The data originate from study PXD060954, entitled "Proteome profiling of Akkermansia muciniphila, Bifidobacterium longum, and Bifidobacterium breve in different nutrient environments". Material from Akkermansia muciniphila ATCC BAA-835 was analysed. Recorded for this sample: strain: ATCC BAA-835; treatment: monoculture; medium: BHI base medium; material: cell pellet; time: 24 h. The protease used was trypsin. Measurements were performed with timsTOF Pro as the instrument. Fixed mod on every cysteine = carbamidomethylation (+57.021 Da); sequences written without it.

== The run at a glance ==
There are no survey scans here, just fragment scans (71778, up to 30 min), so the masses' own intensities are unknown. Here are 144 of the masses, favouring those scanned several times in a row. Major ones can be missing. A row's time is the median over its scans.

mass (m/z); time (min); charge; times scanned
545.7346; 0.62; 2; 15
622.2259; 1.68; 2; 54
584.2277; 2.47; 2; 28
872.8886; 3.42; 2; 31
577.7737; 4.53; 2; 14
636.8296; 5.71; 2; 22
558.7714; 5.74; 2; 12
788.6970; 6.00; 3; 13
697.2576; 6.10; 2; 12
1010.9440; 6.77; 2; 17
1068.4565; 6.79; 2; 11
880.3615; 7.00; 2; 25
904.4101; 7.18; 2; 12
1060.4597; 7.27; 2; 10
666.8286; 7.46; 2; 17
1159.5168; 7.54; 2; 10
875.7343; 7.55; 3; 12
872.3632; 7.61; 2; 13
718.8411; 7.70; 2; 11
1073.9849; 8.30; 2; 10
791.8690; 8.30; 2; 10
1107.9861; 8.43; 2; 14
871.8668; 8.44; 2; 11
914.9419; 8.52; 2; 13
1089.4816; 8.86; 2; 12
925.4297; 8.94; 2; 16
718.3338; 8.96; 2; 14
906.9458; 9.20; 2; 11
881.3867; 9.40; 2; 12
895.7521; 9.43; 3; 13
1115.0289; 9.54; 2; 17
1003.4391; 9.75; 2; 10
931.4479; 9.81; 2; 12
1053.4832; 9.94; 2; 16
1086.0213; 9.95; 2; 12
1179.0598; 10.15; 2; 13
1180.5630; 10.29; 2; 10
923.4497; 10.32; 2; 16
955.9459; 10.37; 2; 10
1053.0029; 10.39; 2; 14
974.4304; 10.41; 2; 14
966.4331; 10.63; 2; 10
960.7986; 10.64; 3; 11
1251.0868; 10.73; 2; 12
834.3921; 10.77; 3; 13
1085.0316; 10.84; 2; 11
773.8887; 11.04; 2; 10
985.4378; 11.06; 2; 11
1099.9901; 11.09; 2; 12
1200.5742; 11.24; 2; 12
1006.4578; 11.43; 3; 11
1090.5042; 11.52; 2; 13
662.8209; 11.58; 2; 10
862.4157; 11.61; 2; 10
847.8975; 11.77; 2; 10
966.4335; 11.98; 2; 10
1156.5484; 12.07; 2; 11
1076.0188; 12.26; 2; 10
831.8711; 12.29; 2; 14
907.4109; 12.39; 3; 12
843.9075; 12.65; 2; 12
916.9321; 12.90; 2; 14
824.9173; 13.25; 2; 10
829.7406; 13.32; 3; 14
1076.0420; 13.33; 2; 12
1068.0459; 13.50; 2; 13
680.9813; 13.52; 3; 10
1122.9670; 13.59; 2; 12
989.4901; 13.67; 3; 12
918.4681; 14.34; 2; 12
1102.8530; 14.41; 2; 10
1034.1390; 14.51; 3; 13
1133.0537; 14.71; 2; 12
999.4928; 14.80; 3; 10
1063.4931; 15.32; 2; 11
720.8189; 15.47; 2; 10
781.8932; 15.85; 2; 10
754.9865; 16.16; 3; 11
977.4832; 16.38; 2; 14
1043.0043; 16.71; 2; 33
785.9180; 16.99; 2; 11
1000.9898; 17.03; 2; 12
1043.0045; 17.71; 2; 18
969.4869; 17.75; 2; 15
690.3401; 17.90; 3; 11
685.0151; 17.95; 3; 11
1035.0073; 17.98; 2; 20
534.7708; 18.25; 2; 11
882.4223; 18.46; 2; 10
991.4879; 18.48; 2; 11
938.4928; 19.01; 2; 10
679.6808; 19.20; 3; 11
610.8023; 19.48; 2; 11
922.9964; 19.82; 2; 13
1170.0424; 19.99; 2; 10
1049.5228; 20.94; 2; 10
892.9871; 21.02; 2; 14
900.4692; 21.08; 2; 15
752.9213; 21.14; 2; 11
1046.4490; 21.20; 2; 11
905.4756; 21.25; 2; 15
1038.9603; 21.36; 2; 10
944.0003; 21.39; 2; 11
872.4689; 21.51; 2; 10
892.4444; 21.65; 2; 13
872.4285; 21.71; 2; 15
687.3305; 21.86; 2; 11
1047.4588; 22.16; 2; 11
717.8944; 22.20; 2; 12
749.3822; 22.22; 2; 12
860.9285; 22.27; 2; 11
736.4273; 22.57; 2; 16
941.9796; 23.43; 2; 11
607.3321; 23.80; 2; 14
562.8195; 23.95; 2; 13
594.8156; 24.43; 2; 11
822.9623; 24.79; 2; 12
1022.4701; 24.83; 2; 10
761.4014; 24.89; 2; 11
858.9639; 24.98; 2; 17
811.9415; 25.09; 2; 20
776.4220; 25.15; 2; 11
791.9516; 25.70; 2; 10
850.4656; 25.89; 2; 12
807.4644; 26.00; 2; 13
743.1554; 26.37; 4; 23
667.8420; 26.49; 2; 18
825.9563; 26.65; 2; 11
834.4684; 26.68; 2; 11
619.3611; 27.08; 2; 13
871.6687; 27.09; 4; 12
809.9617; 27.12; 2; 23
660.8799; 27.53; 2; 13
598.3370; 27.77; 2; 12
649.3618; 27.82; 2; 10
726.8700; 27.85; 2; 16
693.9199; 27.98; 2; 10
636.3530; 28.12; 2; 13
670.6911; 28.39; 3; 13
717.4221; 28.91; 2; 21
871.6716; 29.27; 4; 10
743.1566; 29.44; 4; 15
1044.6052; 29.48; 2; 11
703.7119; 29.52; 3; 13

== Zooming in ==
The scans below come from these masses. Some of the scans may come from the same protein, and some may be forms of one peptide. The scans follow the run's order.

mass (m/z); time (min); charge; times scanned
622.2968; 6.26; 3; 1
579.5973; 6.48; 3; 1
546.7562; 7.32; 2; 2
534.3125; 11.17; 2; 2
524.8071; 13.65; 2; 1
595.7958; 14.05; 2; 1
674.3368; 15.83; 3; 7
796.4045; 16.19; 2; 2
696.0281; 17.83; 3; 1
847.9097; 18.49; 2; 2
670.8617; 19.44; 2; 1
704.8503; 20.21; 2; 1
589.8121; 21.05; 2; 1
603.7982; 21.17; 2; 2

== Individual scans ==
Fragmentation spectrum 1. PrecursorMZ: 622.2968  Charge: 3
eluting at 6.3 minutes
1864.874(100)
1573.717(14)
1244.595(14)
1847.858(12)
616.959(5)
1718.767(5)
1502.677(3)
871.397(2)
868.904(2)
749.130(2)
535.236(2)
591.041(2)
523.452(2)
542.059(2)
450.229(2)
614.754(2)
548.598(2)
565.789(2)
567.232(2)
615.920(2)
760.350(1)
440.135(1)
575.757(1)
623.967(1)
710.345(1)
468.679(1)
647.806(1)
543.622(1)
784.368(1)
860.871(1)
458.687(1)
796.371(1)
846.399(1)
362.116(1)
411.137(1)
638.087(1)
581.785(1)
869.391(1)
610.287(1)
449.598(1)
Peptide matches:
  KYAGSDNGSAANRPEAEK (confidence 0.60)
  something else (confidence 0.40)
Source protein: Lipolytic protein G-D-S-L family (Amuc_0455, B2UNI1), if the peptide is right
Peak labels: 868.904 (y17 2+), 1502.677 (y15), 1573.717 (y16), 1718.767 (b17), 1864.874 (parent)

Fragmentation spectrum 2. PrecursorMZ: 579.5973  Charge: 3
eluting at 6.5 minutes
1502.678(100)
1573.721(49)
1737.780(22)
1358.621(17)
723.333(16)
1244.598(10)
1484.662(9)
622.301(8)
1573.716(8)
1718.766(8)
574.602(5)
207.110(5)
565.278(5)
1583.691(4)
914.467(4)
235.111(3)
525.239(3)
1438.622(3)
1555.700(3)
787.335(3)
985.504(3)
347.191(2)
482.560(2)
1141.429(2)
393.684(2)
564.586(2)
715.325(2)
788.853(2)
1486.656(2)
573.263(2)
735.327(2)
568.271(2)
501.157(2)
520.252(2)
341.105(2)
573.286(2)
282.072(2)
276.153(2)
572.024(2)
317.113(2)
Peptide matches:
  YAGSDNGSAANRPEAEK (confidence 0.99)
Source protein: Lipolytic protein G-D-S-L family (Amuc_0455, B2UNI1)
Peak labels: 207.110 (a2), 235.111 (b2), 276.153 (y2), 347.191 (y3), 482.560 (y14 3+), 565.278 (y11 2+), 573.286 (y5), 622.301 (y12 2+), 723.333 (y14 2+), 787.335 (b16-NH3 2+), 914.467 (y8), 985.504 (y9), 1358.621 (y13), 1484.662 (y15-H2O), 1502.678 (y15), 1555.700 (y16-H2O), 1573.721 (y16)

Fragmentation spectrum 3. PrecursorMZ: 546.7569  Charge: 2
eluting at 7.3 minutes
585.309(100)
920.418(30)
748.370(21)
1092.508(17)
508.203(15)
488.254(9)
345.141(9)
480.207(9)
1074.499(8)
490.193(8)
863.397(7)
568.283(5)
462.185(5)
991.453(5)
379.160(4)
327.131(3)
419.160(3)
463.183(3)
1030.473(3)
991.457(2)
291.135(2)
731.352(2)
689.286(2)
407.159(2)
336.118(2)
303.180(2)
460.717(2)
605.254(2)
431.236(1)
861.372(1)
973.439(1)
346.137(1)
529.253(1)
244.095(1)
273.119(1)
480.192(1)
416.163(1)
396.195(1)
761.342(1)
Peptide matches:
  TAGDYPGQAGR (confidence 0.99)
Source protein: Lipolytic protein G-D-S-L family (Amuc_0455, B2UNI1)
Peak labels: 303.180 (y3), 327.131 (b4-H2O), 336.118 (internal GDY), 345.141 (b4), 431.236 (y4), 460.717 (y9 2+), 480.207 (a5), 488.254 (y5), 490.193 (b5-H2O), 508.203 (b5), 568.283 (y6-NH3), 585.309 (y6), 605.254 (b6), 731.352 (y7-NH3), 748.370 (y7), 861.372 (b9), 863.397 (y8), 920.418 (y9), 973.439 (y10-H2O), 991.457 (y10), 1092.508 (parent)

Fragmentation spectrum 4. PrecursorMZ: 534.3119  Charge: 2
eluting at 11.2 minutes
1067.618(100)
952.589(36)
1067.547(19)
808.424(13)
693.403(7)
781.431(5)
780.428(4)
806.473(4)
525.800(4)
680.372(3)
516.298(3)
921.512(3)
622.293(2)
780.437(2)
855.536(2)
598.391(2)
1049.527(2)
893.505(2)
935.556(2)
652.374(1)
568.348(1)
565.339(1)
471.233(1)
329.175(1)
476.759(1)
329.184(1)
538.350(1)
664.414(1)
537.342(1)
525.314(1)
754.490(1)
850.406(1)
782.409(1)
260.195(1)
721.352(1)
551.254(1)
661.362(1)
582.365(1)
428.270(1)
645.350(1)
Peptide matches:
  DPTRPLQIK (confidence 0.99)
Source protein: Lipolytic protein G-D-S-L family (Amuc_0455, B2UNI1)
Peak labels: 260.195 (y2), 428.270 (y7 2+), 525.314 (parent-H2O 2+), 525.800 (parent-NH3 2+), 565.339 (internal PTRPL), 598.391 (y5), 652.374 (a6), 680.372 (b6), 693.403 (internal PTRPLQ), 754.490 (y6), 780.437 (a7), 808.424 (b7), 855.536 (y7), 921.512 (b8), 935.556 (y8-NH3), 952.589 (y8), 1067.618 (parent)

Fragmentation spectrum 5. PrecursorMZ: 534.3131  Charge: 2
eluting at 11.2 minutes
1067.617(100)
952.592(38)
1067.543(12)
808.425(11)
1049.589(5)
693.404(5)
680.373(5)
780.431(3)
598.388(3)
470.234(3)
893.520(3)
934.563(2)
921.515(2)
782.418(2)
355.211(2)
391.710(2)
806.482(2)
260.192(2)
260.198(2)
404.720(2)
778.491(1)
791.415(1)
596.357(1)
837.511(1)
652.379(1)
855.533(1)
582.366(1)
Same precursor as scan 4 and at about the same time. Recurring here: scan 4's b6, b7, b8, y2, y5, y7 and y8.
Peptide matches:
  DPTRPLQIK (confidence 0.99)
Source protein: Lipolytic protein G-D-S-L family (Amuc_0455, B2UNI1)
Peak labels: 260.198 (y2), 355.211 (internal PTR), 404.720 (b7 2+), 470.234 (b4), 598.388 (y5), 652.379 (a6), 680.373 (b6), 693.404 (internal PTRPLQ), 780.431 (a7), 791.415 (b7-NH3), 808.425 (b7), 855.533 (y7), 893.520 (a8), 921.515 (b8), 952.592 (y8), 1067.617 (parent)

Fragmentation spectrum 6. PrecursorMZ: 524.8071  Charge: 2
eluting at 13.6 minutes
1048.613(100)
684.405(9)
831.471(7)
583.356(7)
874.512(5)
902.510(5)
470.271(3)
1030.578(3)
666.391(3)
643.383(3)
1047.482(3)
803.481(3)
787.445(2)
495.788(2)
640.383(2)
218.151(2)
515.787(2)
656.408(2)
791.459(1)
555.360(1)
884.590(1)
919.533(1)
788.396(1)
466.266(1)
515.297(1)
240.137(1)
Peptide matches:
  RIAEITFAK (confidence 0.99)
Source protein: Lipolytic protein G-D-S-L family (Amuc_0455, B2UNI1)
Peak labels: 218.151 (y2), 466.266 (y4), 470.271 (b4), 555.360 (a5), 583.356 (b5), 656.408 (a6), 666.391 (b6-H2O), 684.405 (b6), 803.481 (a7), 831.471 (b7), 874.512 (y8-H2O), 902.510 (b8), 1048.613 (parent)

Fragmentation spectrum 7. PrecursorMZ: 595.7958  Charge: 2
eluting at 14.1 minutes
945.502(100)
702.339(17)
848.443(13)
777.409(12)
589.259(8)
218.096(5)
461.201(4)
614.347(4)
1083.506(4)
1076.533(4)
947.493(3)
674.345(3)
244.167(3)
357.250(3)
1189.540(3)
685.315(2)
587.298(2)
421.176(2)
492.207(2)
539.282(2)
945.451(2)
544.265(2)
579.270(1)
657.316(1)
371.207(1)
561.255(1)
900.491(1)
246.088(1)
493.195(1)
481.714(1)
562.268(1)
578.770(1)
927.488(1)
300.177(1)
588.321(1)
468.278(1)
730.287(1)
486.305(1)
Peptide matches:
  NMPAYEQLPK (confidence 0.99)
Source protein: Lipoprotein (Amuc_0897, B2UQJ5)
Peak labels: 218.096 (a2), 244.167 (y2), 246.088 (b2), 357.250 (y3), 461.201 (internal PAYE), 468.278 (y4-NH3), 492.207 (internal AYEQ), 589.259 (internal PAYEQ), 614.347 (y5), 702.339 (internal PAYEQL), 777.409 (y6), 848.443 (y7), 927.488 (y8-H2O), 945.502 (y8), 1076.533 (y9)

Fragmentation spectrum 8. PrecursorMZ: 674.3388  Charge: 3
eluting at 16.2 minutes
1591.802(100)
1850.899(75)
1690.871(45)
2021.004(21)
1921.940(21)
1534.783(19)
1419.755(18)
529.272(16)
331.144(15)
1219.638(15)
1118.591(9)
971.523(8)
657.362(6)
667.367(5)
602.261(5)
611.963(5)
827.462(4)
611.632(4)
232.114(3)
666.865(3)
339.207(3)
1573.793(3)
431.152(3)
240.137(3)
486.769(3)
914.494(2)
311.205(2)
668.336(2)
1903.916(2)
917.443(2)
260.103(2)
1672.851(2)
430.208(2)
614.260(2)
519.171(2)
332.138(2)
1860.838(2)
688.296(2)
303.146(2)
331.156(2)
Peptide matches:
  VACVGDSITFGSGLKPGEAR (confidence 0.99)
Source protein: Lipolytic protein G-D-S-L family (Amuc_0455, B2UNI1)
Peak labels: 303.146 (a3), 331.144 (b3), 430.208 (b4), 529.272 (y5), 602.261 (b6), 657.362 (y6), 666.865 (y13 2+), 667.367 (y13 2+ isotope), 668.336 (parent-H2O 3+), 827.462 (y8), 914.494 (y9), 917.443 (y18-NH3 2+), 971.523 (y10), 1118.591 (y11), 1219.638 (y12), 1419.755 (y14), 1534.783 (y15), 1573.793 (y16-H2O), 1591.802 (y16), 1672.851 (y17-H2O), 1690.871 (y17), 1850.899 (y18), 1903.916 (y19-H2O), 1921.940 (y19), 2021.004 (parent)

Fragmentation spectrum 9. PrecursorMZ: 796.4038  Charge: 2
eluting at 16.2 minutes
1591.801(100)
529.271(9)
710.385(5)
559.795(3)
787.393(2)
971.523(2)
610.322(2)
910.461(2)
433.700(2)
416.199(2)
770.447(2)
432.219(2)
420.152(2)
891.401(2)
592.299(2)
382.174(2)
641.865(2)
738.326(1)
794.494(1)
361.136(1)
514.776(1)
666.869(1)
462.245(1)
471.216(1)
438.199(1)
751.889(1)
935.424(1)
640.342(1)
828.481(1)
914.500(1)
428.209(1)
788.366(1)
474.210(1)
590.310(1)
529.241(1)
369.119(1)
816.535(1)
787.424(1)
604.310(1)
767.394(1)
Against scan 8, this peptide measures about 429.20 Da lighter. Recurring here: scan 8's y5, y9, y10 and y13 2+.
Peptide matches:
  GDSITFGSGLKPGEAR (confidence 0.99)
Source protein: Lipolytic protein G-D-S-L family (Amuc_0455, B2UNI1)
Peak labels: 432.219 (y4), 529.271 (y5), 559.795 (y11 2+), 610.322 (y12 2+), 640.342 (y6-NH3), 666.869 (y13 2+), 710.385 (y14 2+), 770.447 (y7), 787.393 (parent-H2O 2+), 914.500 (y9), 971.523 (y10), 1591.801 (parent)

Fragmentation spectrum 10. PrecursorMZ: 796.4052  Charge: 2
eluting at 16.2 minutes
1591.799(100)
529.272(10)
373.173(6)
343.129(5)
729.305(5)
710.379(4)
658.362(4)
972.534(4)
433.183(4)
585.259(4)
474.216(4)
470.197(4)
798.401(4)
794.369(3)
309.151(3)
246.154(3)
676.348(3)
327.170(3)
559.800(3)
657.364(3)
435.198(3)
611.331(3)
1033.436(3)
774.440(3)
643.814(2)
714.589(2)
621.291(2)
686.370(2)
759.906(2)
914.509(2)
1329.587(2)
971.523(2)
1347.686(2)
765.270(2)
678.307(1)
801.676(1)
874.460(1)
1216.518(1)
The same precursor as scan 9 and at about the same time. Recurring here: scan 9's y5, y9, y10, y11 2+ and y14 2+.
Peptide matches:
  GDSITFGSGLKPGEAR (confidence 0.99)
Source protein: Lipolytic protein G-D-S-L family (Amuc_0455, B2UNI1)
Peak labels: 246.154 (y2), 373.173 (b4), 474.216 (b5), 529.272 (y5), 559.800 (y11 2+), 621.291 (b6), 657.364 (y6), 658.362 (y13-NH3 2+), 678.307 (b7), 710.379 (y14 2+), 914.509 (y9), 971.523 (y10), 1591.799 (parent)

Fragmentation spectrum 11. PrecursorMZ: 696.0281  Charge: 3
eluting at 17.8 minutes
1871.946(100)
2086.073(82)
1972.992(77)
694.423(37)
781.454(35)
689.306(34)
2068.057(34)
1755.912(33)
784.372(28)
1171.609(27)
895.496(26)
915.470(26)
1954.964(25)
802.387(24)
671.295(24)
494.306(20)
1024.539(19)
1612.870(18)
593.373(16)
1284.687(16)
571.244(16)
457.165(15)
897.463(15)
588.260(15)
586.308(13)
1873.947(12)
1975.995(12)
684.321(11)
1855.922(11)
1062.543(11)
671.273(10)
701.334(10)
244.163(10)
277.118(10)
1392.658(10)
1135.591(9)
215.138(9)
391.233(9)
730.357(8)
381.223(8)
Peptide matches:
  LTDGSNTLIFENSTVIHPK (confidence 0.99)
Source protein: Lipolytic protein G-D-S-L family (Amuc_0455, B2UNI1)
Peak labels: 215.138 (b2), 244.163 (y2), 277.118 (internal FE), 381.223 (y3), 391.233 (y7 2+), 494.306 (y4), 586.308 (y10 2+), 588.260 (b6), 593.373 (y5), 671.295 (b7-H2O), 689.306 (b7), 694.423 (y6), 781.454 (y7), 784.372 (b8-H2O), 802.387 (b8), 895.496 (y8), 897.463 (b9-H2O), 915.470 (b9), 1024.539 (y9), 1062.543 (b10), 1171.609 (y10), 1284.687 (y11), 1392.658 (b13), 1612.870 (y14), 1871.946 (y17), 1954.964 (y18-H2O), 1972.992 (y18), 2086.073 (parent)

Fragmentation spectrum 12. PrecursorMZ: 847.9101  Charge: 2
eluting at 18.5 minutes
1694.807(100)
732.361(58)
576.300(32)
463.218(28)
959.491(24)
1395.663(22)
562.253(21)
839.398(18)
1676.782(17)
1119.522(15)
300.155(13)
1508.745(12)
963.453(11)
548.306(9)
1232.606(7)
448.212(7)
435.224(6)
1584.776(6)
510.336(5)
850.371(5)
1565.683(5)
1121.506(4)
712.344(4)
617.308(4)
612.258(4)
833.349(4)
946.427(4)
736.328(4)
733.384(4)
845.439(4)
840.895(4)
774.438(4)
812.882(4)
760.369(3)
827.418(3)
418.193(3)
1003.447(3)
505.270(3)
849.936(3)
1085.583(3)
Peptide matches:
  ADIYICNLGINDTGR (confidence 0.99)
Source protein: Lipolytic protein G-D-S-L family (Amuc_0455, B2UNI1)
Peak labels: 300.155 (b3), 435.224 (a4), 448.212 (y4), 463.218 (b4), 548.306 (a5), 562.253 (y5), 576.300 (b5), 732.361 (y7), 736.328 (b6), 833.349 (b7-NH3), 839.398 (parent-NH3 2+), 845.439 (y8), 850.371 (b7), 946.427 (b8-NH3), 959.491 (y9), 963.453 (b8), 1003.447 (b9-NH3), 1119.522 (y10), 1232.606 (y11), 1395.663 (y12), 1508.745 (y13), 1694.807 (parent)

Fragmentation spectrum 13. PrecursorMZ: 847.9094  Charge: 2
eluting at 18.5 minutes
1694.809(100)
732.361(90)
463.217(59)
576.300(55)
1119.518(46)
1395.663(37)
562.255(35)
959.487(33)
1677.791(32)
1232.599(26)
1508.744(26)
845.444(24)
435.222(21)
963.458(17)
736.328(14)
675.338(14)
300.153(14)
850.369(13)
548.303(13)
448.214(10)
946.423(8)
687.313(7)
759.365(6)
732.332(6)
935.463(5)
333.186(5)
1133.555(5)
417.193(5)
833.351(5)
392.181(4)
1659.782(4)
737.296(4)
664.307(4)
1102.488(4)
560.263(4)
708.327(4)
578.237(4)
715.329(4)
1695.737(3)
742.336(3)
Same precursor as scan 12 and at about the same time. Recurring here: that scan's y5, y7, y8, y9, y10, y11, y12 and y13.
Peptide matches:
  ADIYICNLGINDTGR (confidence 0.99)
Source protein: Lipolytic protein G-D-S-L family (Amuc_0455, B2UNI1)
Peak labels: 300.153 (b3), 333.186 (y3), 392.181 (internal DIY), 435.222 (a4), 448.214 (y4), 463.217 (b4), 548.303 (a5), 560.263 (y10 2+), 562.255 (y5), 576.300 (b5), 675.338 (y6), 715.329 (y7-NH3), 732.361 (y7), 736.328 (b6), 833.351 (b7-NH3), 845.444 (y8), 850.369 (b7), 935.463 (a8), 946.423 (b8-NH3), 959.487 (y9), 963.458 (b8), 1102.488 (y10-NH3), 1119.518 (y10), 1133.555 (b10), 1232.599 (y11), 1395.663 (y12), 1508.744 (y13), 1694.809 (parent)

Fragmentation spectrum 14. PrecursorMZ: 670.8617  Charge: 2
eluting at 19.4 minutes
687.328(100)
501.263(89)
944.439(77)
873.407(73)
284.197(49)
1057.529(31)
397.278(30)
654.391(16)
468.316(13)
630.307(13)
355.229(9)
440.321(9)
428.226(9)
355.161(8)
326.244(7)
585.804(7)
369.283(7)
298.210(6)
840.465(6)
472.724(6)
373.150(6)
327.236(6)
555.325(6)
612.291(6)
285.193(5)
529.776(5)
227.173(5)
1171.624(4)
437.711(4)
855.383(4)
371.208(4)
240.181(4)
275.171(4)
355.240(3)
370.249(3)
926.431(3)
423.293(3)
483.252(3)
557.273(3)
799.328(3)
Peptide matches:
  AVLLAWGEPEQK (confidence 0.99)
Source protein: Lipoprotein (Amuc_0897, B2UQJ5)
Peak labels: 227.173 (internal LL), 275.171 (y2), 284.197 (b3), 298.210 (internal LLA), 326.244 (internal VLL), 355.161 (internal PEQ), 369.283 (a4), 371.208 (internal LAW), 373.150 (internal WGE), 397.278 (b4), 428.226 (internal LAWG), 440.321 (a5), 468.316 (b5), 472.724 (y8 2+), 483.252 (y4-H2O), 501.263 (y4), 585.804 (y10 2+), 612.291 (y5-H2O), 630.307 (y5), 654.391 (b6), 687.328 (y6), 840.465 (b8), 855.383 (y7-H2O), 873.407 (y7), 926.431 (y8-H2O), 944.439 (y8), 1057.529 (y9)

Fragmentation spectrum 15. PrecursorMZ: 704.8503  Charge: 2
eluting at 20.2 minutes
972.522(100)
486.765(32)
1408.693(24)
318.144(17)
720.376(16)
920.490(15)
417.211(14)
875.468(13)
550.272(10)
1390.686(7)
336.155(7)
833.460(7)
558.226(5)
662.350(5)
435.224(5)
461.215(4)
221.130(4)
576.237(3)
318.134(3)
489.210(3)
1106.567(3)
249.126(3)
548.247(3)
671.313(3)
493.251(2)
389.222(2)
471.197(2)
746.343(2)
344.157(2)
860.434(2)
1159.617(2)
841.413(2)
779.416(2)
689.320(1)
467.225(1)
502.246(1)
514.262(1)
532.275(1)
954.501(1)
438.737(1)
Peptide matches:
  SGTGWSLGLGGGGFR (confidence 0.99)
Source protein: Lipoprotein (Amuc_0897, B2UQJ5)
Peak labels: 461.215 (a5), 471.197 (b5-H2O), 489.210 (b5), 493.251 (y5), 548.247 (a6), 550.272 (y6), 558.226 (b6-H2O), 576.237 (b6), 671.313 (b7-H2O), 689.320 (b7), 720.376 (y8), 746.343 (b8), 833.460 (y9), 841.413 (b9-H2O), 920.490 (y10), 1106.567 (y11), 1408.693 (parent)
Likely also present: TFSVPPGFQSALR, charge 2, m/z 703.87; its peaks: 336.155 (b3), 435.224 (b4), 532.275 (b5), 875.468 (y8), 972.522 (y9)

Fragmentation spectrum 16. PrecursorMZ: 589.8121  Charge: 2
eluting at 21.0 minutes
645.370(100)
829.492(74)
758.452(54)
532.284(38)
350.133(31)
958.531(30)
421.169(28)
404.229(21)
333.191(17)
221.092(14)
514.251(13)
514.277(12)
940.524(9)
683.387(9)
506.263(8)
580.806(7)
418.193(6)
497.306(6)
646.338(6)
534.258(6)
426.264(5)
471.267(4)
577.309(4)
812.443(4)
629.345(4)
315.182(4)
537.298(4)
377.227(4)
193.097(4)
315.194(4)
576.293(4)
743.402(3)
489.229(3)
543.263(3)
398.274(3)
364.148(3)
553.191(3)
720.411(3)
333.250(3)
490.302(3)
Peptide matches:
  GYEALLQAWK (confidence 0.99)
Source protein: Lipolytic protein G-D-S-L family (Amuc_0455, B2UNI1)
Peak labels: 193.097 (a2), 221.092 (b2), 315.182 (y2-H2O), 333.191 (y2), 350.133 (b3), 364.148 (internal YEA), 404.229 (y3), 421.169 (b4), 506.263 (a5), 514.277 (y4-H2O), 532.284 (y4), 534.258 (b5), 580.806 (parent-H2O 2+), 645.370 (y5), 758.452 (y6), 829.492 (y7), 940.524 (y8-H2O), 958.531 (y8)

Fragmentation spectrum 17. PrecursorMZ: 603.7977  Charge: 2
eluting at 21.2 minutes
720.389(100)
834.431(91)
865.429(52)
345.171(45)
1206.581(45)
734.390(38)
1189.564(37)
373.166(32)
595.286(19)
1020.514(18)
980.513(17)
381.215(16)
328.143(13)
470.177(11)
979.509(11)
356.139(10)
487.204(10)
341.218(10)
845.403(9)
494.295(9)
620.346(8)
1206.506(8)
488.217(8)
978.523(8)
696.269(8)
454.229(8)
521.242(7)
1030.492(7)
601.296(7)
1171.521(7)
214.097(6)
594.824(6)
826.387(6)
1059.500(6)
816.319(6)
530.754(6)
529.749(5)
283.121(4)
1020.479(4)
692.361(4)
Peptide matches:
  WWNPELFSK (confidence 0.99)
Source protein: Lipolytic protein G-D-S-L family (Amuc_0455, B2UNI1)
Peak labels: 345.171 (a2), 373.166 (b2), 381.215 (y3), 454.229 (internal NPEL), 470.177 (b3-NH3), 487.204 (b3), 494.295 (y4), 595.286 (parent-NH3 2+), 696.269 (b5-NH3), 720.389 (y6), 826.387 (b6), 834.431 (y7), 1020.514 (y8)
Likely also present: NLIMNFQGLR, charge 2, m/z 603.32; its peaks: 341.218 (b3), 620.346 (y5), 734.390 (y6), 865.429 (y7)

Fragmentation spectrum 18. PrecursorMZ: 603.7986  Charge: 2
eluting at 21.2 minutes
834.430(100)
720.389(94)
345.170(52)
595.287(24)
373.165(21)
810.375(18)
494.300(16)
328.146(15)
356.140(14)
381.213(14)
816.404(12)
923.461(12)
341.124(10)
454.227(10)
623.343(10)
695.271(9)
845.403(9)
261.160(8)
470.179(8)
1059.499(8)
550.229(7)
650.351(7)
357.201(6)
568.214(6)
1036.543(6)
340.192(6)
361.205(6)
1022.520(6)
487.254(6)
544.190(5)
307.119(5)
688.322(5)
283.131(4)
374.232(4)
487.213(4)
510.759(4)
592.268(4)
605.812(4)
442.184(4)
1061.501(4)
Same precursor as scan 17 and at about the same time. The peaks in common include that scan's b2, b3, y3, y4, y6 and y7.
Peptide matches:
  WWNPELFSK (confidence 0.99)
Source protein: Lipolytic protein G-D-S-L family (Amuc_0455, B2UNI1)
Peak labels: 261.160 (internal LF), 345.170 (a2), 373.165 (b2), 381.213 (y3), 454.227 (internal NPEL), 470.179 (b3-NH3), 487.213 (b3), 487.254 (internal PELF), 494.300 (y4), 510.759 (y8 2+), 595.287 (parent-NH3 2+), 623.343 (y5), 720.389 (y6), 834.430 (y7)

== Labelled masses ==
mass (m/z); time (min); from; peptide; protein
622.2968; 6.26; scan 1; KYAGSDNGSAANRPEAEK (uncertain); Lipolytic protein G-D-S-L family (B2UNI1), if the peptide is right
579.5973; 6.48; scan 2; YAGSDNGSAANRPEAEK; Lipolytic protein G-D-S-L family (B2UNI1)
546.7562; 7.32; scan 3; TAGDYPGQAGR; Lipolytic protein G-D-S-L family (B2UNI1)
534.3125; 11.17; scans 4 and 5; DPTRPLQIK; Lipolytic protein G-D-S-L family (B2UNI1)
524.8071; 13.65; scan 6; RIAEITFAK; Lipolytic protein G-D-S-L family (B2UNI1)
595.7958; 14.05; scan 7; NMPAYEQLPK; Lipoprotein (B2UQJ5)
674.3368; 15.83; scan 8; VACVGDSITFGSGLKPGEAR; Lipolytic protein G-D-S-L family (B2UNI1)
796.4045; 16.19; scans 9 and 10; GDSITFGSGLKPGEAR; Lipolytic protein G-D-S-L family (B2UNI1)
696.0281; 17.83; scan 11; LTDGSNTLIFENSTVIHPK; Lipolytic protein G-D-S-L family (B2UNI1)
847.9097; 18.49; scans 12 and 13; ADIYICNLGINDTGR; Lipolytic protein G-D-S-L family (B2UNI1)
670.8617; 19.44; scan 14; AVLLAWGEPEQK; Lipoprotein (B2UQJ5)
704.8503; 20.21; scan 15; SGTGWSLGLGGGGFR; Lipoprotein (B2UQJ5)
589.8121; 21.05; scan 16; GYEALLQAWK; Lipolytic protein G-D-S-L family (B2UNI1)
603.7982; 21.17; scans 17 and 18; WWNPELFSK; Lipolytic protein G-D-S-L family (B2UNI1)

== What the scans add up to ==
- Scans 2, 3, 4, 5, 6, 8, 9, 10, 11, 12, 13, 16, 17 and 18: 10 peptides of Lipolytic protein G-D-S-L family (Amuc_0455, B2UNI1). These scans cover residues 27-46, 70-80, 96-129, 167-183, 223-231, 269-287 and 301-309 of its 325 residues. Scan 1 may belong here too.
- Scans 7, 14 and 15: 3 peptides of Lipoprotein (Amuc_0897, B2UQJ5). These scans cover residues 32-41, 60-71 and 89-103 of its 145 residues.